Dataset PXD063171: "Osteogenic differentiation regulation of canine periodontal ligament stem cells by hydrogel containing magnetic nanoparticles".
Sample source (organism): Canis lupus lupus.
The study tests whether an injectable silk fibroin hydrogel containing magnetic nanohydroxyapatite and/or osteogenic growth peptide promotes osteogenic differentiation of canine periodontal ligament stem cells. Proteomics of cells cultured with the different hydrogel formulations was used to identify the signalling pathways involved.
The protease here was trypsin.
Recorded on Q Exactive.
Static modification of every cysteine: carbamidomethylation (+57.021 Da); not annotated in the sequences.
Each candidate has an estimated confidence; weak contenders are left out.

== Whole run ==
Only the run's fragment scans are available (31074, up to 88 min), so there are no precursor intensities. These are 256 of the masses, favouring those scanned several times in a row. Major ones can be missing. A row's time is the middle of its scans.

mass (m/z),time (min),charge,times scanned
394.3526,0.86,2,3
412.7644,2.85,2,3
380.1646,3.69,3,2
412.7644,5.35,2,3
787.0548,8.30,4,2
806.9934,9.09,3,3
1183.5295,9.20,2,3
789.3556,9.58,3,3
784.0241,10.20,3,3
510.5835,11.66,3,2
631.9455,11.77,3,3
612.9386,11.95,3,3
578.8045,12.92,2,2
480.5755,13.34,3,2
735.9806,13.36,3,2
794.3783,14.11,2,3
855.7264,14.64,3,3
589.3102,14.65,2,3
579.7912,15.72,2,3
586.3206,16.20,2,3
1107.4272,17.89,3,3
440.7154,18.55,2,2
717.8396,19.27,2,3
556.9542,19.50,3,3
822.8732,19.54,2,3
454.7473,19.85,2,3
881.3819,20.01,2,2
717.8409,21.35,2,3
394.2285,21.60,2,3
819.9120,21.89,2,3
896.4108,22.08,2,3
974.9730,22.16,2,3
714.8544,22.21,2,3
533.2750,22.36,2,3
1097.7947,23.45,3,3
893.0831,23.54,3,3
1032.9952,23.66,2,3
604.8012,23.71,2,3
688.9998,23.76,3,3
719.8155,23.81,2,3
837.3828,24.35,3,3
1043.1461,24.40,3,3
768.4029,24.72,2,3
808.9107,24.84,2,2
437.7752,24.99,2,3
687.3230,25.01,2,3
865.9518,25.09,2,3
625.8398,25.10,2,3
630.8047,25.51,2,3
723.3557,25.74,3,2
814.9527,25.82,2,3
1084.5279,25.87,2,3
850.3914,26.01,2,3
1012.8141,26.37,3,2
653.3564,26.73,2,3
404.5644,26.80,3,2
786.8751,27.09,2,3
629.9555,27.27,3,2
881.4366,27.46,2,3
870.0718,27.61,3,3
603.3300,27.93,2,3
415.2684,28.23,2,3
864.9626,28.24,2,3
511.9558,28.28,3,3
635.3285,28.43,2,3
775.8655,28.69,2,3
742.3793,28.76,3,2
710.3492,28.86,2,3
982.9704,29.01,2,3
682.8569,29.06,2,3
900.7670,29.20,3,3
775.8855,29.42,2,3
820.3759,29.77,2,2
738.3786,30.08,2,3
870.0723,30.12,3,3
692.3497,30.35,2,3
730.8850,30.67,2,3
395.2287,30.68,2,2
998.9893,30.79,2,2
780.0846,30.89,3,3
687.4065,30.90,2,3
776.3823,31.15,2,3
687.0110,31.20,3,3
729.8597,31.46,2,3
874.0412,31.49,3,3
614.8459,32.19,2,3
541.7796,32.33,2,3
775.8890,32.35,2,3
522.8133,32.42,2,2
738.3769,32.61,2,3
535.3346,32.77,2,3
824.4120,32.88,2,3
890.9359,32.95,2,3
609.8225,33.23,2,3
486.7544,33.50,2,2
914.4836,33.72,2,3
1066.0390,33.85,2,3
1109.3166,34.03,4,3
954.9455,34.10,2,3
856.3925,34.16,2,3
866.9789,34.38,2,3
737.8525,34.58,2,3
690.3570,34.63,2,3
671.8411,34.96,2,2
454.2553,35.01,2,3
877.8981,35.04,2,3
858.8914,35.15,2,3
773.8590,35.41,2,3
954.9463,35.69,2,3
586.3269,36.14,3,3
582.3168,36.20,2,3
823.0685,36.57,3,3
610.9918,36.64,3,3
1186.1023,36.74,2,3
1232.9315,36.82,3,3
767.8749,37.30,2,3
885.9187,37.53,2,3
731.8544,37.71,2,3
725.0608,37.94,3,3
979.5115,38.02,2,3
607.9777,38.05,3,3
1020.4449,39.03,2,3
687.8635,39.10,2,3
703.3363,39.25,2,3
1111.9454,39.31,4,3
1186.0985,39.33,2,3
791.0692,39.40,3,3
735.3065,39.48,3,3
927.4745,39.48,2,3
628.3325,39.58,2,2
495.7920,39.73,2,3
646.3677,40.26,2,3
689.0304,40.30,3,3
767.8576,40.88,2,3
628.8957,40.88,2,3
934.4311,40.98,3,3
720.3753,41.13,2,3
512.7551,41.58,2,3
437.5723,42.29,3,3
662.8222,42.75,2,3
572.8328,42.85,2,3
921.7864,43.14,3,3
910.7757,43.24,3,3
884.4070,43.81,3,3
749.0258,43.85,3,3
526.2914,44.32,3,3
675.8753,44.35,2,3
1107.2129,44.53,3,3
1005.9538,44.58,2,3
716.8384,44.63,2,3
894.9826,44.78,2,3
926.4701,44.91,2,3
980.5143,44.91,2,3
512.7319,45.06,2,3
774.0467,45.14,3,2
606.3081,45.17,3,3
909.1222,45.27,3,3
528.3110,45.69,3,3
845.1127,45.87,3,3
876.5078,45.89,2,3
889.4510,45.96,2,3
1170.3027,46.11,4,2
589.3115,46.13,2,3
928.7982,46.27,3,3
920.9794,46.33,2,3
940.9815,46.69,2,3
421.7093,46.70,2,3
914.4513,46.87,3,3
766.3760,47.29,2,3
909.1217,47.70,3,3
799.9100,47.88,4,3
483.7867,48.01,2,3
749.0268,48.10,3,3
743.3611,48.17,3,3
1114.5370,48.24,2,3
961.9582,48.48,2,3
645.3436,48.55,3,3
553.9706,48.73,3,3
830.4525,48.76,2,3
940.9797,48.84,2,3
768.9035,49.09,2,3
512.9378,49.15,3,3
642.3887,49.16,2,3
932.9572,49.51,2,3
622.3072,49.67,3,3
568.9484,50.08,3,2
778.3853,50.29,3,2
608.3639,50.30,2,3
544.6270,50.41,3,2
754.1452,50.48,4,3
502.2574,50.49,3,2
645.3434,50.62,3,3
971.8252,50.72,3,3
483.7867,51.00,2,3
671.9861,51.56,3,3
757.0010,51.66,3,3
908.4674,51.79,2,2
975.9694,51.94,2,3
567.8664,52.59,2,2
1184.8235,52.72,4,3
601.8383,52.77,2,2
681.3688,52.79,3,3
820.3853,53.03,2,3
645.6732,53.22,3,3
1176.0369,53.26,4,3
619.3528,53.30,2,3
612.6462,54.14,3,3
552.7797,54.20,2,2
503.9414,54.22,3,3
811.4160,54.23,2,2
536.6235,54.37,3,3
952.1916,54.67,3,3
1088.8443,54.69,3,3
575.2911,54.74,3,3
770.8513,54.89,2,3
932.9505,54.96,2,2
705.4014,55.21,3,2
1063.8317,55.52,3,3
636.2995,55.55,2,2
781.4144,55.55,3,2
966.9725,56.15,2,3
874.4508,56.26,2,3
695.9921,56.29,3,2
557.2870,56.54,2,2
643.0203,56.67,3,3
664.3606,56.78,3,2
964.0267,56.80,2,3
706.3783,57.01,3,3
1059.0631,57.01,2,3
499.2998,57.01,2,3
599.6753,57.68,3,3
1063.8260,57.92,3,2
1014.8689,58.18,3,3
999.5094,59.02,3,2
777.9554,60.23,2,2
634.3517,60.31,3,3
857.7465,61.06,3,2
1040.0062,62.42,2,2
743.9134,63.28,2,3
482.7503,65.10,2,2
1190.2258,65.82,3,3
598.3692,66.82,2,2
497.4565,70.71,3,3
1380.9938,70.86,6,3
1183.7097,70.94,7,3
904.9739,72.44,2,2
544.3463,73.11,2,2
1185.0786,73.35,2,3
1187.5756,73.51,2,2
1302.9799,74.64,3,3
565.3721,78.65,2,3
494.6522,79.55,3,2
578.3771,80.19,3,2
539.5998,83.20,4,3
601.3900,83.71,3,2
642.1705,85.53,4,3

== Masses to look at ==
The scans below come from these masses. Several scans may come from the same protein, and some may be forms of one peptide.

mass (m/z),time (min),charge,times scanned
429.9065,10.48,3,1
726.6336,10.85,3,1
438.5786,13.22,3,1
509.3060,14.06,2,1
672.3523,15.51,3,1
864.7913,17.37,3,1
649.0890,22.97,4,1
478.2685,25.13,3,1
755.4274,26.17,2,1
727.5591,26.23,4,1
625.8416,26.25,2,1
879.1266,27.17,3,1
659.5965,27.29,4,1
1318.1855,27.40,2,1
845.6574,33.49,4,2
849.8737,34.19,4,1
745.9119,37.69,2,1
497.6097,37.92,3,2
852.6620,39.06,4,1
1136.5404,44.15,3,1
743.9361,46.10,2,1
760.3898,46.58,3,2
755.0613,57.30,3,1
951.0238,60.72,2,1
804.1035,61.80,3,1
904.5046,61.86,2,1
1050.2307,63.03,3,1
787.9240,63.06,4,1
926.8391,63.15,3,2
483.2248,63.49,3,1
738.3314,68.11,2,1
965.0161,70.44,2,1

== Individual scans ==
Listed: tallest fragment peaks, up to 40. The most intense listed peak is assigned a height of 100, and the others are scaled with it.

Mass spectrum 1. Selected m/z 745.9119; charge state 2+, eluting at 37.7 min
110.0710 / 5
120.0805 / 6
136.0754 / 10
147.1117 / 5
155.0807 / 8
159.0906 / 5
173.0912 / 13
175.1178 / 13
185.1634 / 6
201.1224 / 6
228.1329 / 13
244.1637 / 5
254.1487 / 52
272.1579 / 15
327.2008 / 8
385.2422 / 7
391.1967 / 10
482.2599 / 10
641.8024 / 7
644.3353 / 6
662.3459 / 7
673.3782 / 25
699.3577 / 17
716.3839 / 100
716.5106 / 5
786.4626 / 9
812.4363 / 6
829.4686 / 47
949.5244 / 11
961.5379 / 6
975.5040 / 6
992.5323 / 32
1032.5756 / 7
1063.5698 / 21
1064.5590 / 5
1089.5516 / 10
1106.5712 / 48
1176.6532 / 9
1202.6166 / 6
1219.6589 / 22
Interpreted peaks: 175.12 y1+ | 716.38 y5+ | 829.47 y6+ | 992.53 y7+ | 1106.57 y8+ | 1219.66 y9+ | 173.09 b2+ | 272.16 b3+ | 385.24 b4+ | 662.35 b6+ | 699.36 y5-NH3+ | 812.44 y6-NH3+ | 975.50 y7-NH3+ | 1089.55 y8-NH3+ | 1202.62 y9-NH3+ | 155.08 b2-H2O+ | 254.15 b3-H2O+ | 482.26 b5-NH3+ | 644.34 b6-H2O+ | 244.16 a3+ | 201.12 TV internal | 228.13 LN internal | 327.20 VLN internal | 391.20 LNY internal | 136.08 imm. Y
Call: ATVLNYLPK(+43.01)CIR (confidence 90%)
Protein: Alpha-2-macroglobulin (A2M, Q7SIH1, Bos taurus), a common contaminant

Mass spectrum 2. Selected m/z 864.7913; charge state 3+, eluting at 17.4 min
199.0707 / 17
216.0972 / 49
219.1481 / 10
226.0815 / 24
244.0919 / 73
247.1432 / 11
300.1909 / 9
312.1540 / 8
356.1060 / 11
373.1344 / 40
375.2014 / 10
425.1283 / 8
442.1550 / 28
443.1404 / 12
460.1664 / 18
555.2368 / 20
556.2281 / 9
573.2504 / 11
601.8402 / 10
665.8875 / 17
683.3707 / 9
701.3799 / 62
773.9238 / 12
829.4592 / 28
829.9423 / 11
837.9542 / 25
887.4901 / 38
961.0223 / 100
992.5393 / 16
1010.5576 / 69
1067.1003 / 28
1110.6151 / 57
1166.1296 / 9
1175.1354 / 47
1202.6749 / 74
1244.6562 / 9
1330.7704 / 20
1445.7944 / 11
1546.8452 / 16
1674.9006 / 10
Interpreted peaks: 701.38 y6+ | 992.54 y8+ | 1202.67 y10+ | 601.84 y10++ | 1330.77 y11+ | 665.89 y11++ | 1445.79 y12+ | 1546.85 y13+ | 773.92 y13++ | 1674.90 y14+ | 837.95 y14++ | 887.49 y15++ | 961.02 y16++ | 1010.56 y17++ | 1067.10 y18++ | 1110.62 y19++ | 1175.14 y20++ | 244.09 b2+ | 373.13 b3+ | 460.17 b4+ | 573.25 b5+ | 683.37 y6-H2O+ | 1166.13 y20-H2O++ | 226.08 b2-H2O+ | 356.11 b3-NH3+ | 442.16 b4-H2O+ | 443.14 b4-NH3+ | 555.24 b5-H2O+ | 556.23 b5-NH3+ | 216.10 a2+ | 219.15 VF-CO internal | 247.14 VF internal | 300.19 SLV internal | 375.20 FVQ internal
Call: NEESLVFVQTDKPIYKPEQTVK (confidence 99%)
Protein: Alpha-2-macroglobulin (A2M, Q7SIH1, Bos taurus), a common contaminant

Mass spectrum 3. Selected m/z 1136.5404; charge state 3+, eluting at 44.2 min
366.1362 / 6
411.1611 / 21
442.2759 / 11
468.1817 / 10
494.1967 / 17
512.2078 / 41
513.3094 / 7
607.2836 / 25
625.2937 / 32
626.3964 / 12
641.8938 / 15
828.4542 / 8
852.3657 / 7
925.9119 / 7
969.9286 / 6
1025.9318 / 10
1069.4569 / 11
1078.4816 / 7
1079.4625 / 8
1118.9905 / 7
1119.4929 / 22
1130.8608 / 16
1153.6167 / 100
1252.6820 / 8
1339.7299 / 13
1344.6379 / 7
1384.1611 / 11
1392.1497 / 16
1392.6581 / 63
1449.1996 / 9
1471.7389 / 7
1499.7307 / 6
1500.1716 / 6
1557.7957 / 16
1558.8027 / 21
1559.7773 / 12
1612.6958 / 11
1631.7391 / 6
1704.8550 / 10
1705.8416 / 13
Interpreted peaks: 442.28 y4+ | 513.31 y5+ | 626.40 y6+ | 828.45 y8+ | 1153.62 y11+ | 1252.68 y12+ | 1339.73 y13+ | 1557.80 y15+ | 1704.86 y16+ | 1392.15 y26++ | 411.16 b4+ | 512.21 b5+ | 625.29 b6+ | 852.37 b16++ | 925.91 b17++ | 494.20 b5-H2O+ | 607.28 b6-H2O+ | 1025.93 b19-H2O++ | 1069.46 b20-H2O++ | 1118.99 b21-H2O++ | 1119.49 b21-NH3++ | 1130.86 p-NH3+++ | 1558.80 y15+ iso1
Call: (+27.99)-SGTHTLPVEQGDMQGHFSMSVPVESDIAPVAR (confidence 35%); or none of these (confidence 65%)
Protein: Alpha-2-macroglobulin (A2M, Q7SIH1, Bos taurus), a common contaminant, if the peptide is right

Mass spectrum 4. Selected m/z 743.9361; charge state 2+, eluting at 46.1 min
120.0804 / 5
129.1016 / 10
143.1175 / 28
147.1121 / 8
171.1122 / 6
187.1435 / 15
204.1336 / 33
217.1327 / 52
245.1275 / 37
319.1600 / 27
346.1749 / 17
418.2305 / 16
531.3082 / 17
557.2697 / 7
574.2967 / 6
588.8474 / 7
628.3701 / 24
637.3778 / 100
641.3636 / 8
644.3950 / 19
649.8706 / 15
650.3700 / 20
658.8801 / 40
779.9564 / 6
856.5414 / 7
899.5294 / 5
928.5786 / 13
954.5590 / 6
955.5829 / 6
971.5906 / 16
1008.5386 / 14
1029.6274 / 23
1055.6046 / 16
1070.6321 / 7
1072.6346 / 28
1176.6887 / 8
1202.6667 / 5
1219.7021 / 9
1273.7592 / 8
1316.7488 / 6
Interpreted peaks: 147.11 y1+ | 204.13 y2+ | 319.16 y3+ | 418.23 y4+ | 531.31 y5+ | 644.40 y6+ | 971.59 y9+ | 1072.63 y10+ | 1219.70 y11+ | 1316.75 y12+ | 658.88 y12++ | 171.11 b2+ | 129.10 y1-H2O+ | 954.56 y9-NH3+ | 1055.60 y10-NH3+ | 1202.67 y11-NH3+ | 649.87 y12-H2O++ | 650.37 y12-NH3++ | 143.12 a2+ | 217.13 PF-CO internal | 245.13 PF internal | 346.17 PFT internal | 574.30 PFTGK(+43.01) internal | 120.08 imm. F
Call: GIPFTGK(+43.01)VLLVDGK (confidence 90%)
Protein: Alpha-2-macroglobulin (A2M, Q7SIH1, Bos taurus), a common contaminant

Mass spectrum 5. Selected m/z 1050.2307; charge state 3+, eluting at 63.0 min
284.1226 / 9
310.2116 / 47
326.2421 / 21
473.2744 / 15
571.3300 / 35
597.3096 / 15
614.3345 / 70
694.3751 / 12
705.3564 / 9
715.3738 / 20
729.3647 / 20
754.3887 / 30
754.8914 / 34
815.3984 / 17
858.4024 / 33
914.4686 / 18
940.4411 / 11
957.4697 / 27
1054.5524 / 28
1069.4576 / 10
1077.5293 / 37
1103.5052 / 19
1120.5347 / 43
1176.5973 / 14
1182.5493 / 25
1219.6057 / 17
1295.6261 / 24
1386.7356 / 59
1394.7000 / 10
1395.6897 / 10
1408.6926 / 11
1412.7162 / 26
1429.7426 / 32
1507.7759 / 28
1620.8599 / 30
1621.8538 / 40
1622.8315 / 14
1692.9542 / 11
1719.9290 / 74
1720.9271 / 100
Interpreted peaks: 614.33 y5+ | 729.36 y6+ | 858.40 y7+ | 957.47 y8+ | 1120.53 y9+ | 1219.61 y10+ | 1429.74 y12+ | 715.37 y12++ | 326.24 b3+ | 1054.55 b9+ | 1507.78 b13+ | 754.39 b13++ | 1620.86 b14+ | 1719.93 b15+ | 597.31 y5-NH3+ | 940.44 y8-NH3+ | 1103.51 y9-NH3+ | 1412.72 y12-NH3+ | 310.21 LVP internal | 473.27 PLVY internal | 754.89 b13++ iso1 | 1621.85 b14+ iso1 | 1720.93 b15+ iso1
Call: IVLLDESFHPLNELVPLVYVEDPK(+43.01)GNR (confidence 40%); or none of these (confidence 60%)
Protein: Alpha-2-macroglobulin (A2M, Q7SIH1, Bos taurus), a common contaminant, if the peptide is right

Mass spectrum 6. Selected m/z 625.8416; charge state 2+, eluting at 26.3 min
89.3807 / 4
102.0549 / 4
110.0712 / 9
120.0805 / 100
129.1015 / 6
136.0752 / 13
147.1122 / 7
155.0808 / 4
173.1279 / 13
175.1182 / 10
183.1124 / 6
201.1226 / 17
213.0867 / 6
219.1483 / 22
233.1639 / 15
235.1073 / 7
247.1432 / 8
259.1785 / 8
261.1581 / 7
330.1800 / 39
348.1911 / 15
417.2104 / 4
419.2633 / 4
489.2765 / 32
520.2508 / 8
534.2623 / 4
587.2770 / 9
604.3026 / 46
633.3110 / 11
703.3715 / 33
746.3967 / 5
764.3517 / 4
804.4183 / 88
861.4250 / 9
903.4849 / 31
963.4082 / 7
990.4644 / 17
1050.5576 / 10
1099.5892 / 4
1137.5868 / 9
Interpreted peaks: 175.12 y1+ | 489.28 y4+ | 604.30 y5+ | 703.37 y6+ | 804.42 y7+ | 903.48 y8+ | 1050.56 y9+ | 1137.59 y10+ | 201.12 b2+ | 348.19 b3+ | 587.28 y5-NH3+ | 183.11 b2-H2O+ | 330.18 b3-H2O+ | 173.13 a2+ | 219.15 FV-CO internal | 235.11 SF internal | 247.14 FV internal | 120.08 imm. F
Call: LSFVTVDSNLR (confidence 99%)
Protein: Alpha-2-macroglobulin (A2M, Q7SIH1, Bos taurus), a common contaminant
Another precursor seems to contribute: FLEDIAQQMR (2+), giving 261.16 b2+ | 633.31 y5+ | 746.40 y6+ | 861.43 y7+ | 990.46 y8+

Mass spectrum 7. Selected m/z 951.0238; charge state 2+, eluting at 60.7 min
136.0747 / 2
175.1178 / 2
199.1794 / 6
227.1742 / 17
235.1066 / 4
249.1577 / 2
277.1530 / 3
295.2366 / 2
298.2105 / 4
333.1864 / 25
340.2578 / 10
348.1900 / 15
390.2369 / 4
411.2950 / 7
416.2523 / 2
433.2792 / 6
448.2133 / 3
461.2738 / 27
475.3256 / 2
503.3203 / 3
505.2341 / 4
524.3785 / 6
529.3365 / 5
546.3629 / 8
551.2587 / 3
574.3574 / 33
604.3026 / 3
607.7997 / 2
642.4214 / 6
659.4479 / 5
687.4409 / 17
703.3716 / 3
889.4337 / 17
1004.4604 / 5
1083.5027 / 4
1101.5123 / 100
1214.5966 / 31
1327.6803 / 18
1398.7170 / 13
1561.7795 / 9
Interpreted peaks: 175.12 y1+ | 333.19 y3+ | 448.21 y4+ | 505.23 y5+ | 604.30 y6+ | 703.37 y7+ | 889.43 y9+ | 1004.46 y10+ | 1101.51 y11+ | 551.26 y11++ | 1214.60 y12+ | 607.80 y12++ | 1327.68 y13+ | 1398.72 y14+ | 1561.78 y15+ | 227.17 b2+ | 340.26 b3+ | 503.32 b4+ | 574.36 b5+ | 687.44 b6+ | 1083.50 y11-H2O+ | 199.18 a2+ | 475.33 a4+ | 546.36 a5+ | 659.45 a6+ | 235.11 YA internal | 249.16 IY-CO internal | 277.15 IY internal | 298.21 AIL internal | 348.19 IYA internal | 390.24 LIY internal | 461.27 LIYA internal | 136.07 imm. Y
Call: LLIYAILPDGEVVGDSAR (confidence 99%)
Protein: Alpha-2-macroglobulin (A2M, Q7SIH1, Bos taurus), a common contaminant

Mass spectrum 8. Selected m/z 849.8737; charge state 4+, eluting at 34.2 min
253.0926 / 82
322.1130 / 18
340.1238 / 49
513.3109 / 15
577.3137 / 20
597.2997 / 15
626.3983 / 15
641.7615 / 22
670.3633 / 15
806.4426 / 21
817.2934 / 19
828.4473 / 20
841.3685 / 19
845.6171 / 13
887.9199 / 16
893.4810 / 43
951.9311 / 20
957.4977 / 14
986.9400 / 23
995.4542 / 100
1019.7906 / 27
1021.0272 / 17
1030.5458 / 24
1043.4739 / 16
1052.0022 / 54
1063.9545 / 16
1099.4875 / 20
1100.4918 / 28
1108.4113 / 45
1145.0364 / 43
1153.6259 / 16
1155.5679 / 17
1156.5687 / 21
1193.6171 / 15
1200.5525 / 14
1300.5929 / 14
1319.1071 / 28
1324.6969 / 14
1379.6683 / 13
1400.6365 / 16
Interpreted peaks: 806.44 y7+ | 893.48 y8+ | 1030.55 y9+ | 1193.62 y10+ | 597.30 y10++ | 1379.67 y12+ | 951.93 y16++ | 995.45 y17++ | 1052.00 y18++ | 1145.04 y19++ | 1319.11 y22++ | 1400.64 y23++ | 1019.79 y25+++ | 253.09 b2+ | 340.12 b3+ | 817.29 b7+ | 1108.41 b9+ | 986.94 y17-NH3++ | 1043.47 y18-NH3++ | 1200.55 y20-NH3++ | 322.11 b3-H2O+ | 845.62 p-NH3++++
Call: DHSPCYGYQWLSEEHQDAYHSANLVFSR (confidence 99%)
Protein: Alpha-2-macroglobulin (A2M, Q7SIH1, Bos taurus), a common contaminant

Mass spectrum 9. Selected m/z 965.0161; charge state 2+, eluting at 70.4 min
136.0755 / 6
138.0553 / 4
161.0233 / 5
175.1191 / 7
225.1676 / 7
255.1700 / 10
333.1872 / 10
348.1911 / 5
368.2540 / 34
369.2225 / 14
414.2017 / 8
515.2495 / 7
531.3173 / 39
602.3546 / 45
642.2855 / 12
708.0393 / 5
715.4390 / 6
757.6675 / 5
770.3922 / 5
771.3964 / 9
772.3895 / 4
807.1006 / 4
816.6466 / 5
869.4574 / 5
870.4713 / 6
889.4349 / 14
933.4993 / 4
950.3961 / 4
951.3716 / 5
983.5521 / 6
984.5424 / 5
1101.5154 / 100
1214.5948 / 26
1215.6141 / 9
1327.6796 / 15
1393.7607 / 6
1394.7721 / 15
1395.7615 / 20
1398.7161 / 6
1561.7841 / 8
Relative to scan 7, the neutral mass is about 27.98 Da heavier. Recurring here: scan 7's y1+, y3+, y9+, y11+, y12+, y13+, y14+ and y15+. Moved by the same mass: scan 7's b4+ to 531.32, b5+ to 602.35, b6+ to 715.44.
Interpreted peaks: 175.12 y1+ | 333.19 y3+ | 889.43 y9+ | 1101.52 y11+ | 1214.59 y12+ | 1327.68 y13+ | 1398.72 y14+ | 1561.78 y15+ | 255.17 b2+ | 368.25 b3+ | 531.32 b4+ | 602.35 b5+ | 715.44 b6+ | 772.39 y15-H2O++ | 348.19 IYA internal | 136.08 imm. Y
Call: (+27.99)-LLIYAILPDGEVVGDSAR (confidence 90%)
Protein: Alpha-2-macroglobulin (A2M, Q7SIH1, Bos taurus), a common contaminant

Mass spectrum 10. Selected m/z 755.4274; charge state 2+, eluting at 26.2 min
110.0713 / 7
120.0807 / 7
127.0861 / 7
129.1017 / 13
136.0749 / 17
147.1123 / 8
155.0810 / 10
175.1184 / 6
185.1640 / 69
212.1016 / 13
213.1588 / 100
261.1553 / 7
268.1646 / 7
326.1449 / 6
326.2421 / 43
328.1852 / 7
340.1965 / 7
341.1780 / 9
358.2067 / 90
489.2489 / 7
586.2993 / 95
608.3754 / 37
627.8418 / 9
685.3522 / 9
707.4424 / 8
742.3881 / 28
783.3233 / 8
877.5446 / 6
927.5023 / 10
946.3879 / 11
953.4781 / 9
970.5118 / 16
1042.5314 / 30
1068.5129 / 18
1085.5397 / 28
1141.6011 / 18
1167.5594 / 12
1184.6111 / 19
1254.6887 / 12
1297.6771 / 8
Interpreted peaks: 147.11 y1+ | 261.16 y2+ | 358.21 y3+ | 489.25 y4+ | 586.30 y5+ | 742.39 y7+ | 970.51 y9+ | 1085.54 y10+ | 1184.61 y11+ | 1297.68 y12+ | 213.16 b2+ | 326.24 b3+ | 129.10 y1-H2O+ | 340.20 y3-H2O+ | 341.18 y3-NH3+ | 953.48 y9-NH3+ | 1068.51 y10-NH3+ | 185.16 a2+ | 212.10 PN internal | 328.19 LVD internal
Call: VLLVDGK(+43.01)GVPMPNK (confidence 90%)
Protein: Alpha-2-macroglobulin (A2M, Q7SIH1, Bos taurus), a common contaminant

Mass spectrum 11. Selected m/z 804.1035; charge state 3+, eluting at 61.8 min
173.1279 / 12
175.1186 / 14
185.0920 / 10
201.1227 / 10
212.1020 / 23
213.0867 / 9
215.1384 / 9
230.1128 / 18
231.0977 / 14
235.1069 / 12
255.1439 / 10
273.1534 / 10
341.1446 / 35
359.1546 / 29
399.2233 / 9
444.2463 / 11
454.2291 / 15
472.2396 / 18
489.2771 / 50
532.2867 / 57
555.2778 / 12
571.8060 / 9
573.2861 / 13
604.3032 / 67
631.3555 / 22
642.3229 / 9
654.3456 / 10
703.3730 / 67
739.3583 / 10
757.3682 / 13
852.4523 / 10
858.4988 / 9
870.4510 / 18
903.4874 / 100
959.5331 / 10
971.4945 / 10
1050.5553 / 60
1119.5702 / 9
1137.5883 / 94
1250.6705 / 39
Compared with scan 6, the neutral mass is about 1159.62 Da heavier. Recurring here: scan 6's y1+, y4+, y5+, y6+, y8+, y9+ and y10+.
Interpreted peaks: 175.12 y1+ | 489.28 y4+ | 604.30 y5+ | 703.37 y6+ | 903.49 y8+ | 1050.56 y9+ | 1137.59 y10+ | 1250.67 y11+ | 230.11 b3+ | 359.15 b4+ | 472.24 b5+ | 573.29 b6+ | 1119.57 y10-H2O+ | 212.10 b3-H2O+ | 341.14 b4-H2O+ | 454.23 b5-H2O+ | 555.28 b6-H2O+ | 757.37 b8-H2O+ | 870.45 b9-H2O+ | 971.49 b10-H2O+ | 571.81 b11-H2O++ | 444.25 a5+ | 173.13 LS-CO internal | 201.12 LS internal | 213.09 TE-H2O internal | 215.14 IT internal | 231.10 TE internal | 235.11 SF internal | 255.14 TK(+43.01)-H2O internal | 273.15 TK(+43.01) internal
Call: GATEITTTITK(+43.01)LSFVTVDSNLR (confidence 90%)
Protein: Alpha-2-macroglobulin (A2M, Q7SIH1, Bos taurus), a common contaminant

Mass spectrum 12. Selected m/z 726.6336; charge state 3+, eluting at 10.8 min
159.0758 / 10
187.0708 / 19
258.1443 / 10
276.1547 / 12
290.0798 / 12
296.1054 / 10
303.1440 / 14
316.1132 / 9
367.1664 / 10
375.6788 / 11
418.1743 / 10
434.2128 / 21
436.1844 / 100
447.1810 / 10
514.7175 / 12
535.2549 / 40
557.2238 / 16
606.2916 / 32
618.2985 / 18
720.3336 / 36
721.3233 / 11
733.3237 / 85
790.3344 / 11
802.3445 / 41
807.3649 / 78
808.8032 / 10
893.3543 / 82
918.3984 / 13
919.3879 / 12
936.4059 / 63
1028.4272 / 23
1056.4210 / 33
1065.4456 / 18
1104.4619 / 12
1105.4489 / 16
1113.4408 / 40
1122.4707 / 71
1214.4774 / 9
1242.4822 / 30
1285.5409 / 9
Interpreted peaks: 276.15 y2+ | 436.18 y3+ | 535.25 y4+ | 606.29 y5+ | 720.33 y6+ | 807.36 y7+ | 936.41 y8+ | 1065.45 y9+ | 1122.47 y10+ | 1285.54 y11+ | 434.21 b3+ | 618.30 b5+ | 733.32 b6+ | 367.17 b6++ | 893.35 b7+ | 447.18 b7++ | 1056.42 b8+ | 1113.44 b9+ | 557.22 b9++ | 1242.48 b10+ | 258.14 y2-H2O+ | 418.17 y3-H2O+ | 790.33 y7-NH3+ | 918.40 y8-H2O+ | 919.39 y8-NH3+ | 1104.46 y10-H2O+ | 1105.45 y10-NH3+ | 303.14 b2-NH3+ | 1028.43 a8+ | 159.08 GE-CO internal | 187.07 GE internal | 290.08 CE internal | 316.11 GEE internal
Call: YRNPSN(+0.98)CYGEESNAVCEK (confidence 98%)
Protein: Alpha-2-macroglobulin (A2M, Q7SIH1, Bos taurus), a common contaminant

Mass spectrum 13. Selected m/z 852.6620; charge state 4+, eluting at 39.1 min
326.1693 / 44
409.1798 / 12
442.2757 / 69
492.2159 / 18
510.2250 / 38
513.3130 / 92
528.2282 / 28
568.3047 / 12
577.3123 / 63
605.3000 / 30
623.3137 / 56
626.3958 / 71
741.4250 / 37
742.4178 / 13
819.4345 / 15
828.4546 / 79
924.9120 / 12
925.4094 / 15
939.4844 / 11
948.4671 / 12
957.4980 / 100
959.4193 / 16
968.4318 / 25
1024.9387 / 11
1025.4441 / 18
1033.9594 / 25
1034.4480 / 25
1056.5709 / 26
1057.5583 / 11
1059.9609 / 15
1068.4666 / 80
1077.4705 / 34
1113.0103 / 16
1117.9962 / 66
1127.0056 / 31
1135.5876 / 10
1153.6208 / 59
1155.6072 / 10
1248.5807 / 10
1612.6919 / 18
Interpreted peaks: none made
Call: not identified

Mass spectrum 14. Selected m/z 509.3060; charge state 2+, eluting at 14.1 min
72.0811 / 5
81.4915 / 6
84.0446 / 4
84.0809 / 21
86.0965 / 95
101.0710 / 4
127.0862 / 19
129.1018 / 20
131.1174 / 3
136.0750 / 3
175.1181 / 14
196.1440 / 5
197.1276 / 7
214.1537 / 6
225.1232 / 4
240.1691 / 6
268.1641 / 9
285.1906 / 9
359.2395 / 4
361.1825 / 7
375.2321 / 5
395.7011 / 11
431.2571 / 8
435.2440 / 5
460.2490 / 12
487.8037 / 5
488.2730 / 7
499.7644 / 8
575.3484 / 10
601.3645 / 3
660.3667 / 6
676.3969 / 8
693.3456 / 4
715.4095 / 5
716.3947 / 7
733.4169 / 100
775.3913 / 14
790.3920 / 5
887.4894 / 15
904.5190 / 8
Interpreted peaks: 175.12 y1+ | 375.23 y3+ | 575.35 y5+ | 676.40 y6+ | 733.42 y7+ | 904.52 y8+ | 285.19 b2+ | 715.41 y7-H2O+ | 716.39 y7-NH3+ | 887.49 y8-NH3+ | 268.16 b2-NH3+ | 86.10 imm. L/I
Call: IK(+43.01)GTSLSIR (confidence 85%); or none of these (confidence 15%)
Protein: Alpha-2-macroglobulin (A2M, Q7SIH1, Bos taurus), a common contaminant

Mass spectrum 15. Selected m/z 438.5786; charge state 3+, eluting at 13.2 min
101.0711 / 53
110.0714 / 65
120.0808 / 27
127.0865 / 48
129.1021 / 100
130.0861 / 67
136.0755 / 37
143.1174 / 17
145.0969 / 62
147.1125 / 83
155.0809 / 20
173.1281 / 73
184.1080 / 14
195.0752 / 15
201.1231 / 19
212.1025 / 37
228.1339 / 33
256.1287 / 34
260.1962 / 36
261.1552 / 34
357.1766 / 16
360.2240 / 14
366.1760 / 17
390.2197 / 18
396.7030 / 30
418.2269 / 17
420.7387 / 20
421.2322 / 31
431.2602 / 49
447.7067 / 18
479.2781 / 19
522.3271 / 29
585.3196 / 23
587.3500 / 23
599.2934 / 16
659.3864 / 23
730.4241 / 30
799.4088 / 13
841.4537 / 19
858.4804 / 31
Interpreted peaks: 147.11 y1+ | 260.20 y2+ | 522.33 y4+ | 659.39 y5+ | 730.42 y6+ | 858.48 y7+ | 479.28 y8++ | 256.13 b2+ | 357.18 b3+ | 396.70 b7++ | 129.10 y1-H2O+ | 130.09 y1-NH3+ | 841.45 y7-NH3+ | 421.23 y7-NH3++ | 585.32 y10-NH3++ | 228.13 a2+ | 173.13 TV-CO internal | 201.12 TV internal | 101.07 imm. Q | 110.07 imm. H | 136.08 imm. Y
Call: (+26.02)-TQTVQAHYVLK (confidence 85%); or none of these (confidence 15%)
Protein: Alpha-2-macroglobulin (A2M, Q7SIH1, Bos taurus), a common contaminant

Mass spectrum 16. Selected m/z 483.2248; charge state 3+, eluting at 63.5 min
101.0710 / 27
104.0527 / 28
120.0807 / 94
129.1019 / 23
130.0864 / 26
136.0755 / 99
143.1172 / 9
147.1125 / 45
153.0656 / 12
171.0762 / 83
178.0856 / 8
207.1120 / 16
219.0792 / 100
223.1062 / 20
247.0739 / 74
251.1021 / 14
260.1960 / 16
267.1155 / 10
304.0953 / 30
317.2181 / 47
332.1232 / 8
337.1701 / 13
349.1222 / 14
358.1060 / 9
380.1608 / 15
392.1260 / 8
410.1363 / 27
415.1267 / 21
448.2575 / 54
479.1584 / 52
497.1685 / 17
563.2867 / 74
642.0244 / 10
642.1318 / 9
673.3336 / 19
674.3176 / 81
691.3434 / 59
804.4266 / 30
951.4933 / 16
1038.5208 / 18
Interpreted peaks: 147.11 y1+ | 260.20 y2+ | 317.22 y3+ | 448.26 y4+ | 563.29 y5+ | 691.34 y6+ | 804.43 y7+ | 951.49 y8+ | 1038.52 y9+ | 247.07 b2+ | 410.14 b3+ | 497.17 b4+ | 129.10 y1-H2O+ | 130.09 y1-NH3+ | 673.33 y6-H2O+ | 674.32 y6-NH3+ | 337.17 y6-H2O++ | 392.13 b3-H2O+ | 479.16 b4-H2O+ | 219.08 a2+ | 223.11 YS-CO internal | 251.10 YS internal | 304.10 DMG internal | 101.07 imm. Q | 104.05 imm. M | 120.08 imm. F | 136.08 imm. Y
Call: DMYSFLQDMGLK (confidence 99%)
Protein: Alpha-2-macroglobulin (A2M, Q7SIH1, Bos taurus), a common contaminant

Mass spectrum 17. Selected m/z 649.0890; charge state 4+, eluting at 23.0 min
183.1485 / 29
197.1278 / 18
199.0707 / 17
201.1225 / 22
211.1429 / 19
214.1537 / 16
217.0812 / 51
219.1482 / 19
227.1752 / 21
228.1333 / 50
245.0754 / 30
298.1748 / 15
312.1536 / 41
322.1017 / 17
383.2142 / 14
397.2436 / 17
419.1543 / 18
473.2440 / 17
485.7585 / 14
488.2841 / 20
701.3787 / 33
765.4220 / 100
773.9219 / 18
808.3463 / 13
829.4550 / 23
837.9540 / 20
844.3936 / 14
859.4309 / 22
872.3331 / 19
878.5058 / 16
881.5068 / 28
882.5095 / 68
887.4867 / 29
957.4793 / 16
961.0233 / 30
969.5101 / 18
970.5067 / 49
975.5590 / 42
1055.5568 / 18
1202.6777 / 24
Against scan 2, the neutral mass is about 0.97 Da heavier. Recurring here: scan 2's y6+, y10+, y13++, y14++, y15++ and y16++.
Interpreted peaks: 701.38 y6+ | 1202.68 y10+ | 773.92 y13++ | 837.95 y14++ | 887.49 y15++ | 961.02 y16++ | 245.08 b2+ | 217.08 a2+
Call: N(+0.98)EESLVFVQTDKPIYKPEQTVK (confidence 85%); or none of these (confidence 15%)
Protein: Alpha-2-macroglobulin (A2M, Q7SIH1, Bos taurus), a common contaminant

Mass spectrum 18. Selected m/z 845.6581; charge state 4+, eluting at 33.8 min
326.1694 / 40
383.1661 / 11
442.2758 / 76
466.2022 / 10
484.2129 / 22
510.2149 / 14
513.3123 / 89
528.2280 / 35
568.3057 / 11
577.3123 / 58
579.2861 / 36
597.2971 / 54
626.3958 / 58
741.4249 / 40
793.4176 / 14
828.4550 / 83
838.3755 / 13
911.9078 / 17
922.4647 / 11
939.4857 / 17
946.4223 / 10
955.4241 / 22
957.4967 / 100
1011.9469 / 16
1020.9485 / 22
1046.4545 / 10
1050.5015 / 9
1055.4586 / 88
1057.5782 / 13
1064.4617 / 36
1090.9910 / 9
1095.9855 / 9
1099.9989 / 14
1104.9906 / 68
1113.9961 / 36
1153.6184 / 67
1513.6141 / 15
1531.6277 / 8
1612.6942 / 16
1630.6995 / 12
Interpreted peaks: 442.28 y4+ | 513.31 y5+ | 626.40 y6+ | 741.42 y7+ | 828.46 y8+ | 957.50 y9+ | 1153.62 y11+ | 577.31 y11++ | 383.17 b4+ | 484.21 b5+ | 597.30 b6+ | 793.42 b8+ | 922.46 b9+ | 838.38 b16++ | 911.91 b17++ | 955.42 b18++ | 1020.95 b19++ | 1064.46 b20++ | 1114.00 b21++ | 939.49 y9-H2O+ | 568.31 y11-H2O++ | 466.20 b5-H2O+ | 579.29 b6-H2O+ | 946.42 b18-H2O++ | 1011.95 b19-H2O++ | 1055.46 b20-H2O++ | 1104.99 b21-H2O++ | 326.17 PVE internal | 528.23 PVESD internal
Call: SGTHTLPVEQGDMQGHFSMSVPVESDIAPVAR (confidence 99%)
Protein: Alpha-2-macroglobulin (A2M, Q7SIH1, Bos taurus), a common contaminant

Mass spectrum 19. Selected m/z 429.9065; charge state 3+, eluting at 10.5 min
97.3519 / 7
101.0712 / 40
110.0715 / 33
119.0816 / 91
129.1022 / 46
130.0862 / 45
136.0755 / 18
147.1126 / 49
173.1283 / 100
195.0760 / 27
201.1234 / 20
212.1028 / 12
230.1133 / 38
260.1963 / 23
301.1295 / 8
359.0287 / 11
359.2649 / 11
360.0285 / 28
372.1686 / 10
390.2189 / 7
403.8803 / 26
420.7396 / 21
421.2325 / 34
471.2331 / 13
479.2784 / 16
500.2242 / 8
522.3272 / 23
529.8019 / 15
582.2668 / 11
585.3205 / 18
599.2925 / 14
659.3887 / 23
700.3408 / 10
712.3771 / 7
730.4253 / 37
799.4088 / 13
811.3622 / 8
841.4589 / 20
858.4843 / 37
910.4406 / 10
Against scan 15, the neutral mass is about 26.02 Da lighter. Shared peaks include that scan's y1+, y2+, y4+, y5+, y6+, y7+ and y8++. Moved by the same mass: that scan's b2+ to 230.11.
Interpreted peaks: 147.11 y1+ | 260.20 y2+ | 359.26 y3+ | 522.33 y4+ | 659.39 y5+ | 730.43 y6+ | 858.48 y7+ | 479.28 y8++ | 529.80 y9++ | 230.11 b2+ | 129.10 y1-H2O+ | 130.09 y1-NH3+ | 841.46 y7-NH3+ | 421.23 y7-NH3++ | 585.32 y10-NH3++ | 212.10 b2-H2O+ | 173.13 TV-CO internal | 201.12 TV internal | 301.13 HY internal | 372.17 AHY internal | 471.23 AHYV internal | 500.22 QAHY internal | 101.07 imm. Q | 110.07 imm. H | 136.08 imm. Y
Call: TQTVQAHYVLK (confidence 99%)
Protein: Alpha-2-macroglobulin (A2M, Q7SIH1, Bos taurus), a common contaminant

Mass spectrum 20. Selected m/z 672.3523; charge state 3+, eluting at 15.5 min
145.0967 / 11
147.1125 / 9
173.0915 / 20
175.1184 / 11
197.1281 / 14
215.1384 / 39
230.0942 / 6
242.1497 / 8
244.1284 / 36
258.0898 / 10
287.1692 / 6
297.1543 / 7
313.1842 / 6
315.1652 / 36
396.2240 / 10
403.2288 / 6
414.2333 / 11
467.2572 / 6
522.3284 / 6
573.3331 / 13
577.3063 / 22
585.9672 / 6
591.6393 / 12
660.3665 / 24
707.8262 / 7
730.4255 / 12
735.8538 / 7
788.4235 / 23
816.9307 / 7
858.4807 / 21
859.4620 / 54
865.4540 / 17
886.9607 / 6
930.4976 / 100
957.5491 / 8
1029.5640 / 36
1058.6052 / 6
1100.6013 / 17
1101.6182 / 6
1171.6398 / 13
Interpreted peaks: 147.11 y1+ | 522.33 y4+ | 730.43 y6+ | 858.48 y7+ | 957.55 y8+ | 1058.61 y9+ | 816.93 y14++ | 865.45 y15++ | 577.31 y15+++
Call: (+43.01)-ELPCGKTQTVQAHYVLK (confidence 30%); or none of these (confidence 70%)
Protein: Alpha-2-macroglobulin (A2M, Q7SIH1, Bos taurus), a common contaminant, if the peptide is right

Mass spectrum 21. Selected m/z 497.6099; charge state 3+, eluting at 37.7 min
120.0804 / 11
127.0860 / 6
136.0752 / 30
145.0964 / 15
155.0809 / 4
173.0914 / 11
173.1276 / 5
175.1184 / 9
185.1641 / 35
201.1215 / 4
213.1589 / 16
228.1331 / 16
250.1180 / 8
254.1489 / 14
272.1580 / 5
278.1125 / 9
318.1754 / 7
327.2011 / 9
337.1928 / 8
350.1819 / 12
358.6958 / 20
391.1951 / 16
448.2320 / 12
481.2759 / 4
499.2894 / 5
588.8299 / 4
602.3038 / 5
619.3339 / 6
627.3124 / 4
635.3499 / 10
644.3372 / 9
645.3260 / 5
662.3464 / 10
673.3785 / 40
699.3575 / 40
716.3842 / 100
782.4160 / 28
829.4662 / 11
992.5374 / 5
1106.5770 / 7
The same neutral mass as scan 1, at another charge and at about the same time. The peaks in common include scan 1's b2+, b3+, b6+, y1+, y5+, y6+, y7+ and y8+.
Interpreted peaks: 175.12 y1+ | 448.23 y3+ | 619.33 y4+ | 716.38 y5+ | 358.70 y5++ | 829.47 y6+ | 992.54 y7+ | 1106.58 y8+ | 173.09 b2+ | 272.16 b3+ | 499.29 b5+ | 662.35 b6+ | 602.30 b10++ | 699.36 y5-NH3+ | 350.18 y5-NH3++ | 155.08 b2-H2O+ | 254.15 b3-H2O+ | 481.28 b5-H2O+ | 644.34 b6-H2O+ | 645.33 b6-NH3+ | 145.10 a2+ | 173.13 TV-CO internal | 185.16 VL-CO internal | 201.12 TV internal | 213.16 VL internal | 228.13 LN internal | 250.12 NY-CO internal | 278.11 NY internal | 327.20 VLN internal | 391.20 LNY internal | 136.08 imm. Y
Call: ATVLNYLPK(+43.01)CIR (confidence 90%)
Protein: Alpha-2-macroglobulin (A2M, Q7SIH1, Bos taurus), a common contaminant

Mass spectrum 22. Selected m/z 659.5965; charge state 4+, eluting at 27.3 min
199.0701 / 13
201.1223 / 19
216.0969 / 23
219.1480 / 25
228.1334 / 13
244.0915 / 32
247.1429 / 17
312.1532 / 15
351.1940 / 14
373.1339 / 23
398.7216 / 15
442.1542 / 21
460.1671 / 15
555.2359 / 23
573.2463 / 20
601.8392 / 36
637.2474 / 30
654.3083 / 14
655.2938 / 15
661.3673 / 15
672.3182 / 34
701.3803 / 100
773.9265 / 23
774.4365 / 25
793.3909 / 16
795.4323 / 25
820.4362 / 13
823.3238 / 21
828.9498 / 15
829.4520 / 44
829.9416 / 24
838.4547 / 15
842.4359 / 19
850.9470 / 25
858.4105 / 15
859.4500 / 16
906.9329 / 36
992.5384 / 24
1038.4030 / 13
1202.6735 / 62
Interpreted peaks: 701.38 y6+ | 351.19 y6++ | 992.54 y8+ | 1202.67 y10+ | 601.84 y10++ | 795.43 y13++ | 859.45 y14++ | 244.09 b2+ | 373.13 b3+ | 460.17 b4+ | 573.25 b5+ | 672.32 b6+ | 850.95 y14-NH3++ | 442.15 b4-H2O+ | 555.24 b5-H2O+ | 654.31 b6-H2O+ | 655.29 b6-NH3+ | 216.10 a2+ | 201.12 SL internal | 219.15 VF-CO internal | 228.13 VQ internal | 247.14 VF internal
Call: NEESLVFVQTDK(+43.01)PIYKPEQTVK (confidence 35%); or none of these (confidence 65%)
Protein: Alpha-2-macroglobulin (A2M, Q7SIH1, Bos taurus), a common contaminant, if the peptide is right

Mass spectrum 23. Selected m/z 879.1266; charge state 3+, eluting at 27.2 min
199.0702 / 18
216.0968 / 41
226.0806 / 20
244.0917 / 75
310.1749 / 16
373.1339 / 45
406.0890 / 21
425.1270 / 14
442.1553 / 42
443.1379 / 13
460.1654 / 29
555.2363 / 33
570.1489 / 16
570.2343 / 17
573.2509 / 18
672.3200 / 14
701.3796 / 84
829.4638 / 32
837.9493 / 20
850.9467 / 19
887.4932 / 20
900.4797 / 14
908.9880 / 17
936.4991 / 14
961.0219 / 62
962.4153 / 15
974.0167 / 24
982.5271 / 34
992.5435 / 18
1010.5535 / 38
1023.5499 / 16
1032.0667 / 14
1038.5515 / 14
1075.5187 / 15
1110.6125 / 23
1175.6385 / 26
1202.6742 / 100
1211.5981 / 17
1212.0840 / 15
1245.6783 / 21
Interpreted peaks: 701.38 y6+ | 829.46 y7+ | 992.54 y8+ | 1202.67 y10+ | 908.99 y15++ | 982.53 y16++ | 1032.07 y17++ | 244.09 b2+ | 373.13 b3+ | 460.17 b4+ | 573.25 b5+ | 672.32 b6+ | 850.95 y14-NH3++ | 900.48 y15-NH3++ | 974.02 y16-NH3++ | 1023.55 y17-NH3++ | 226.08 b2-H2O+ | 442.16 b4-H2O+ | 443.14 b4-NH3+ | 555.24 b5-H2O+ | 216.10 a2+
Call: NEESLVFVQTDK(+43.01)PIYKPEQTVK (confidence 25%); or none of these (confidence 75%)
Protein: Alpha-2-macroglobulin (A2M, Q7SIH1, Bos taurus), a common contaminant, if the peptide is right

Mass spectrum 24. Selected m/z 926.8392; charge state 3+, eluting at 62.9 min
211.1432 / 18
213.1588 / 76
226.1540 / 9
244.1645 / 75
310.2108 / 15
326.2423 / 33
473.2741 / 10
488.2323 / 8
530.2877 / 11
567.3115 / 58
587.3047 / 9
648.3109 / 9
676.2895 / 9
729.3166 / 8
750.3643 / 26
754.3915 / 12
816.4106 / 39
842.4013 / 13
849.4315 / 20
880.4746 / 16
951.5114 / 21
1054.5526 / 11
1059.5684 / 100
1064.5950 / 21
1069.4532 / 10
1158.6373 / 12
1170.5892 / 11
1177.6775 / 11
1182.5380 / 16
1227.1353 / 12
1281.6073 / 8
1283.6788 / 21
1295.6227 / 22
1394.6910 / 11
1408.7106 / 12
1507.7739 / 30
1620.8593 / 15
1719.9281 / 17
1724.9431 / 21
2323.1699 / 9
Interpreted peaks: 244.16 y2+ | 488.23 y4+ | 587.30 y5+ | 750.36 y6+ | 849.43 y7+ | 1059.57 y9+ | 530.29 y9++ | 1158.64 y10+ | 1724.94 y15+ | 1170.59 y20++ | 1227.14 y21++ | 1283.68 y22++ | 213.16 b2+ | 326.24 b3+ | 1054.55 b9+ | 1507.77 b13+ | 754.39 b13++ | 1620.86 b14+ | 1719.93 b15+ | 226.15 y2-H2O+ | 211.14 PL internal | 310.21 LVP internal | 473.27 PLVY internal | 567.31 PLNEL internal
Call: IVLLDESFHPLNELVPLVYVEDPK (confidence 99%)
Protein: Alpha-2-macroglobulin (A2M, Q7SIH1, Bos taurus), a common contaminant

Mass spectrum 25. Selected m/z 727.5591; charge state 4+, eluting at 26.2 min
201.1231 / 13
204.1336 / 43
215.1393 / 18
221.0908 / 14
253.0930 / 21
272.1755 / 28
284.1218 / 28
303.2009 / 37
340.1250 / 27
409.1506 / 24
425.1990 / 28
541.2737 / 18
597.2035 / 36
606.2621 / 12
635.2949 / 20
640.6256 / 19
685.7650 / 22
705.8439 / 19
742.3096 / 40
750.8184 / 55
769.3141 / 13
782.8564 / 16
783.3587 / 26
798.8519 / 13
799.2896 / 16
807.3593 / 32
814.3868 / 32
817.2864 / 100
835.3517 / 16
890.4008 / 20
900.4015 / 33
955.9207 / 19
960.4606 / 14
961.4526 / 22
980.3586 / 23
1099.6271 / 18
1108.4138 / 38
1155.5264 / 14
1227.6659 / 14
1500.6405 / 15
Compared with scan 8, the neutral mass is about 489.26 Da lighter. Recurring here: that scan's b2+, b3+, b7+ and b9+. Moved by the same mass, divided by the ion's charge: scan 8's y9+ to 541.27 (y5+ here), y12+ to 890.40 (y8+ here), y17++ to 750.82 (y13++ here), y18++ to 807.36 (y14++ here), y19++ to 900.40 (y15++ here).
Interpreted peaks: 541.27 y5+ | 890.40 y8+ | 1155.53 y10+ | 1500.64 y13+ | 750.82 y13++ | 807.36 y14++ | 900.40 y15++ | 253.09 b2+ | 340.13 b3+ | 597.20 b5+ | 817.29 b7+ | 409.15 b7++ | 980.36 b8+ | 1108.41 b9+ | 742.31 y13-NH3++ | 798.85 y14-NH3++ | 955.92 y16-NH3++ | 799.29 b7-H2O+ | 201.12 LS internal | 221.09 YG internal
Call: DHSPCYGYQWLSEEHQDAYHSANL (confidence 99%)
Protein: Alpha-2-macroglobulin (A2M, Q7SIH1, Bos taurus), a common contaminant

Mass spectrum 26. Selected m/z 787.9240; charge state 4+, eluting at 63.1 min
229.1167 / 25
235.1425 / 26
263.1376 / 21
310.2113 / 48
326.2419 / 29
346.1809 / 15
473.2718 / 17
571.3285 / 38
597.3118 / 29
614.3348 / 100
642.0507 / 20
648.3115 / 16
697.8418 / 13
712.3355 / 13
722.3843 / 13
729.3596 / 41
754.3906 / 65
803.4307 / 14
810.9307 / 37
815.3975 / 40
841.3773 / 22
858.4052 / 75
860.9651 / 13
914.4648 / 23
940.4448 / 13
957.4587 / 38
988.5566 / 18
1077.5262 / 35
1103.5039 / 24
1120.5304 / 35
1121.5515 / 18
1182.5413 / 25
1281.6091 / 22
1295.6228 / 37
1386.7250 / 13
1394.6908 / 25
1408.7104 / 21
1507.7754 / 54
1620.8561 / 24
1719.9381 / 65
Interpreted peaks: 346.18 y3+ | 614.33 y5+ | 729.36 y6+ | 858.41 y7+ | 957.46 y8+ | 1120.53 y9+ | 326.24 b3+ | 1507.78 b13+ | 754.39 b13++ | 1620.86 b14+ | 810.93 b14++ | 1719.94 b15+ | 597.31 y5-NH3+ | 712.34 y6-NH3+ | 841.38 y7-NH3+ | 940.44 y8-NH3+ | 1103.50 y9-NH3+ | 229.12 LD internal | 235.14 VY-CO internal | 263.14 VY internal | 310.21 LVP internal | 473.27 PLVY internal
Call: IVLLDESFHPLNELVPLVYVEDPK(+43.01)GNR (confidence 40%); or none of these (confidence 60%)
Protein: Alpha-2-macroglobulin (A2M, Q7SIH1, Bos taurus), a common contaminant, if the peptide is right

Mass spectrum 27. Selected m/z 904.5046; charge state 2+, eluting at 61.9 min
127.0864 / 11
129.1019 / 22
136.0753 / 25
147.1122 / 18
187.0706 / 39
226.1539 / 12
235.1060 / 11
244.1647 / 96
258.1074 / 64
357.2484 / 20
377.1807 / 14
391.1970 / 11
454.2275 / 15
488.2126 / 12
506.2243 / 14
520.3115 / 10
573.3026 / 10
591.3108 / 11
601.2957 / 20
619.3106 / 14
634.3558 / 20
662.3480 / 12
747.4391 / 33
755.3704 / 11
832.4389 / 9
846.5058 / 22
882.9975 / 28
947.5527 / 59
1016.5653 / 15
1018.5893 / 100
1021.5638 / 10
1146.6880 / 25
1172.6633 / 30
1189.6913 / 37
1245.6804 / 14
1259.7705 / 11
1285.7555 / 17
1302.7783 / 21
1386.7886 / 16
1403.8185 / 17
Interpreted peaks: 147.11 y1+ | 244.16 y2+ | 357.25 y3+ | 520.31 y4+ | 634.36 y5+ | 747.44 y6+ | 846.51 y7+ | 947.55 y8+ | 1018.59 y9+ | 1189.69 y10+ | 1302.78 y11+ | 1403.82 y12+ | 187.07 b2+ | 258.11 b3+ | 506.22 b5+ | 619.31 b6+ | 129.10 y1-H2O+ | 226.15 y2-H2O+ | 1172.66 y10-NH3+ | 1285.76 y11-NH3+ | 1386.79 y12-NH3+ | 488.21 b5-H2O+ | 601.30 b6-H2O+ | 591.31 a6+ | 391.20 LNY internal | 136.08 imm. Y
Call: GEAFTLK(+43.01)ATVLNYLPK (confidence 90%)
Protein: Alpha-2-macroglobulin (A2M, Q7SIH1, Bos taurus), a common contaminant

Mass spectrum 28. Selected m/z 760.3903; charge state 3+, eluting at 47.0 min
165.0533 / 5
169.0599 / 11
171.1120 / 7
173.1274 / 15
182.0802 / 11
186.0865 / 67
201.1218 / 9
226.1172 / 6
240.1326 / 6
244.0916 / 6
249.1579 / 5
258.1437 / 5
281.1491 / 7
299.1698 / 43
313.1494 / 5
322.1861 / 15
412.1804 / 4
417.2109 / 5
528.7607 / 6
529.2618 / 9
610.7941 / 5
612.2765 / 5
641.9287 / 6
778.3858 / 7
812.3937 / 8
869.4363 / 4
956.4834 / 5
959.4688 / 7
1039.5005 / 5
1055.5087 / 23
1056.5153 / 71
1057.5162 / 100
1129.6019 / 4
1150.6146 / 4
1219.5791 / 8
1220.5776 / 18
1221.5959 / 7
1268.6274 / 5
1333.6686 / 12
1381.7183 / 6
Interpreted peaks: 182.08 y1+ | 281.15 y2+ | 171.11 b2+ | 1129.60 b10+ | 778.39 b14++ | 956.48 b9-NH3+ | 869.44 b16-H2O++ | 258.14 a3+
Call: AVDQSVLLM(+15.99)RPEAELSAATVY (confidence 80%); or none of these (confidence 20%)
Protein: Alpha-2-macroglobulin (A2M, Q7SIH1, Bos taurus), a common contaminant, if the peptide is right

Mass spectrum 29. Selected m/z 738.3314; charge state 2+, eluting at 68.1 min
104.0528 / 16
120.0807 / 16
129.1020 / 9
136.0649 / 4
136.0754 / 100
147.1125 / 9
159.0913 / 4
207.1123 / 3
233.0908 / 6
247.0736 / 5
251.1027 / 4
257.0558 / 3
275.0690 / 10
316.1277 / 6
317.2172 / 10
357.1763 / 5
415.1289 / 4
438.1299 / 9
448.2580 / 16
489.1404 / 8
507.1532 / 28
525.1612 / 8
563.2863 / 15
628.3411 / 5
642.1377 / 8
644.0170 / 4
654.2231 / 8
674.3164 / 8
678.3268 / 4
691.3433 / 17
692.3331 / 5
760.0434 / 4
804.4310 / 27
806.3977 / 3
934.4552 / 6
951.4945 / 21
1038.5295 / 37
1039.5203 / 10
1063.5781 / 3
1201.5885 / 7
Relative to scan 16, this peptide measures about 28.00 Da heavier. Shared peaks include scan 16's y1+, y3+, y4+, y5+, y6+, y7+, y8+ and y9+. Moved by the same mass: that scan's b2+ to 275.07, b3+ to 438.13, b4+ to 525.16.
Interpreted peaks: 147.11 y1+ | 317.22 y3+ | 448.26 y4+ | 563.29 y5+ | 691.34 y6+ | 804.43 y7+ | 951.49 y8+ | 1038.53 y9+ | 1201.59 y10+ | 275.07 b2+ | 438.13 b3+ | 525.16 b4+ | 129.10 y1-H2O+ | 674.32 y6-NH3+ | 257.06 b2-H2O+ | 507.15 b4-H2O+ | 654.22 b5-H2O+ | 247.07 a2+ | 233.09 YS-H2O internal | 251.10 YS internal | 357.18 LQD internal | 104.05 imm. M | 120.08 imm. F | 136.08 imm. Y
Call: (+27.99)-DMYSFLQDMGLK (confidence 85%); or none of these (confidence 15%)
Protein: Alpha-2-macroglobulin (A2M, Q7SIH1, Bos taurus), a common contaminant

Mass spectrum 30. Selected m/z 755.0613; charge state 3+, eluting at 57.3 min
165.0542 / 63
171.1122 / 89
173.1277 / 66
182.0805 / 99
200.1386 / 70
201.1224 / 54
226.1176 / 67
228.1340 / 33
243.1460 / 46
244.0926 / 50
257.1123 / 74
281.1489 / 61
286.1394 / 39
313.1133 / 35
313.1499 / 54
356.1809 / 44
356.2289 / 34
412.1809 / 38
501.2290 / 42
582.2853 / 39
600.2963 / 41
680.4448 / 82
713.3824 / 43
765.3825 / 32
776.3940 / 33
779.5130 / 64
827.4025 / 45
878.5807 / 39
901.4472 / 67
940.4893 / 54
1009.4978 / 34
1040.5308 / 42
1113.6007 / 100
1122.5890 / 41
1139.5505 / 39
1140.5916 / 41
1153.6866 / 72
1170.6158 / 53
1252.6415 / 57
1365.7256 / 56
Interpreted peaks: 182.08 y1+ | 281.15 y2+ | 171.11 b2+ | 286.14 b3+ | 501.23 b5+ | 600.30 b6+ | 713.38 b7+ | 1113.60 b10+ | 582.29 b6-H2O+
Call: AVDQSVLLMRPEAELSAATVY (confidence 90%)
Protein: Alpha-2-macroglobulin (A2M, Q7SIH1, Bos taurus), a common contaminant

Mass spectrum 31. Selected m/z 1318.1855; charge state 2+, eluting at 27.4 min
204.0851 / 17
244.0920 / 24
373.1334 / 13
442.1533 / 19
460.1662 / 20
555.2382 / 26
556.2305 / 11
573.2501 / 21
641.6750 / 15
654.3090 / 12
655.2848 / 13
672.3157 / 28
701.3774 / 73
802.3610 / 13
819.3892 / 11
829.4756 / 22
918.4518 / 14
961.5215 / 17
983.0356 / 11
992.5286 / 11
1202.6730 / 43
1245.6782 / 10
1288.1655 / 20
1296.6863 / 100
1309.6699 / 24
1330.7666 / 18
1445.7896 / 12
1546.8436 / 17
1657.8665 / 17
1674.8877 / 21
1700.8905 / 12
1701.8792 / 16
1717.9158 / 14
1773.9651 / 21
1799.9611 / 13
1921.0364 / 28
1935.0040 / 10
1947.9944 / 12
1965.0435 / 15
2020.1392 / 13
Interpreted peaks: none made
Call: unassigned

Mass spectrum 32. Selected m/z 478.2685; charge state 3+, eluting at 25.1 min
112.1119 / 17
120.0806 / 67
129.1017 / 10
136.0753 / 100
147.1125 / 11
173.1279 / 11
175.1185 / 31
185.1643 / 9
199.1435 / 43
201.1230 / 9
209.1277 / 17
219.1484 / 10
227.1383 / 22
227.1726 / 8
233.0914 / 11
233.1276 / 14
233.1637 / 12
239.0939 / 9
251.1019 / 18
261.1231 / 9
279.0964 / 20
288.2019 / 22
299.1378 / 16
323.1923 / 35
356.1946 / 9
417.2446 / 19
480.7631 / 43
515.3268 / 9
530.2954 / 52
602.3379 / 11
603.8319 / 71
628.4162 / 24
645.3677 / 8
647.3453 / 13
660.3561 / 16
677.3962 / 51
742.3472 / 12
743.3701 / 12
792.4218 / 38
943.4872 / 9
Interpreted peaks: 175.12 y1+ | 323.19 y5++ | 480.76 y8++ | 530.30 y9++ | 603.83 y10++ | 647.35 y11++ | 227.14 b2+ | 743.37 y6-NH3+ | 943.49 y8-NH3+ | 209.13 b2-H2O+ | 356.19 b3-H2O+ | 112.11 a1+ | 199.14 a2+ | 173.13 VT-CO internal | 201.12 VT internal | 120.08 imm. F
Call: (+26.02)-LSFVTVDSNLRR (confidence 80%); or none of these (confidence 20%)
Protein: Alpha-2-macroglobulin (A2M, Q7SIH1, Bos taurus), a common contaminant, if the peptide is right

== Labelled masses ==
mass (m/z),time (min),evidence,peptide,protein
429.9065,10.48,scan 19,TQTVQAHYVLK,"A2M of Bos taurus, a contaminant"
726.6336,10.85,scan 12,YRNPSN(+0.98)CYGEESNAVCEK,"A2M of Bos taurus, a contaminant"
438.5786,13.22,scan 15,(+26.02)-TQTVQAHYVLK,"A2M of Bos taurus, a contaminant"
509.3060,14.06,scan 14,IK(+43.01)GTSLSIR,"A2M of Bos taurus, a contaminant"
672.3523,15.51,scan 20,(+43.01)-ELPCGKTQTVQAHYVLK (only a guess),"A2M of Bos taurus, a contaminant, if the peptide is right"
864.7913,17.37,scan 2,NEESLVFVQTDKPIYKPEQTVK,"A2M of Bos taurus, a contaminant"
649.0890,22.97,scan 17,N(+0.98)EESLVFVQTDKPIYKPEQTVK,"A2M of Bos taurus, a contaminant"
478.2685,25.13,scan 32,(+26.02)-LSFVTVDSNLRR (uncertain),"A2M of Bos taurus, a contaminant, if the peptide is right"
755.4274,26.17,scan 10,VLLVDGK(+43.01)GVPMPNK,"A2M of Bos taurus, a contaminant"
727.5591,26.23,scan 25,DHSPCYGYQWLSEEHQDAYHSANL,"A2M of Bos taurus, a contaminant"
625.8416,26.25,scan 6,LSFVTVDSNLR,"A2M of Bos taurus, a contaminant"
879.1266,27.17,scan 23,NEESLVFVQTDK(+43.01)PIYKPEQTVK (only a guess),"A2M of Bos taurus, a contaminant, if the peptide is right"
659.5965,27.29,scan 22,NEESLVFVQTDK(+43.01)PIYKPEQTVK (only a guess),"A2M of Bos taurus, a contaminant, if the peptide is right"
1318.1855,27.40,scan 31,not assigned,-
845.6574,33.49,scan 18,SGTHTLPVEQGDMQGHFSMSVPVESDIAPVAR,"A2M of Bos taurus, a contaminant"
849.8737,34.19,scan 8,DHSPCYGYQWLSEEHQDAYHSANLVFSR,"A2M of Bos taurus, a contaminant"
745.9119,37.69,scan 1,ATVLNYLPK(+43.01)CIR,"A2M of Bos taurus, a contaminant"
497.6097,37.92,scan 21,ATVLNYLPK(+43.01)CIR,"A2M of Bos taurus, a contaminant"
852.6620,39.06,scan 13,not assigned,-
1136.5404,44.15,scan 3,(+27.99)-SGTHTLPVEQGDMQGHFSMSVPVESDIAPVAR (only a guess),"A2M of Bos taurus, a contaminant, if the peptide is right"
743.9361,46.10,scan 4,GIPFTGK(+43.01)VLLVDGK,"A2M of Bos taurus, a contaminant"
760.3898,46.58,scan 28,AVDQSVLLM(+15.99)RPEAELSAATVY (uncertain),"A2M of Bos taurus, a contaminant, if the peptide is right"
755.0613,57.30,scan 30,AVDQSVLLMRPEAELSAATVY,"A2M of Bos taurus, a contaminant"
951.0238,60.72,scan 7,LLIYAILPDGEVVGDSAR,"A2M of Bos taurus, a contaminant"
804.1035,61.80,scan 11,GATEITTTITK(+43.01)LSFVTVDSNLR,"A2M of Bos taurus, a contaminant"
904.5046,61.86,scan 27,GEAFTLK(+43.01)ATVLNYLPK,"A2M of Bos taurus, a contaminant"
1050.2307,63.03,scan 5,IVLLDESFHPLNELVPLVYVEDPK(+43.01)GNR (only a guess),"A2M of Bos taurus, a contaminant, if the peptide is right"
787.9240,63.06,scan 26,IVLLDESFHPLNELVPLVYVEDPK(+43.01)GNR (only a guess),"A2M of Bos taurus, a contaminant, if the peptide is right"
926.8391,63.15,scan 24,IVLLDESFHPLNELVPLVYVEDPK,"A2M of Bos taurus, a contaminant"
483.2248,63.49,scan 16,DMYSFLQDMGLK,"A2M of Bos taurus, a contaminant"
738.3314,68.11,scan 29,(+27.99)-DMYSFLQDMGLK,"A2M of Bos taurus, a contaminant"
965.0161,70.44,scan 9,(+27.99)-LLIYAILPDGEVVGDSAR,"A2M of Bos taurus, a contaminant"

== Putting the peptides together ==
- Scans 1, 2, 4, 6, 7, 8, 9, 10, 11, 12, 14, 15, 16, 17, 18, 19, 21, 24, 25, 27, 29 and 30: 17 peptides of Alpha-2-macroglobulin (A2M, Q7SIH1, Bos taurus), a common contaminant. These scans cover residues 124-145, 148-171, 272-289, 339-360, 362-382, 414-422, 427-454, 473-483, 508-557, 599-619, 667-678 and 807-825 of its 1510 residues. Scans 3, 5, 20, 22, 23, 26, 28 and 32 may belong here too.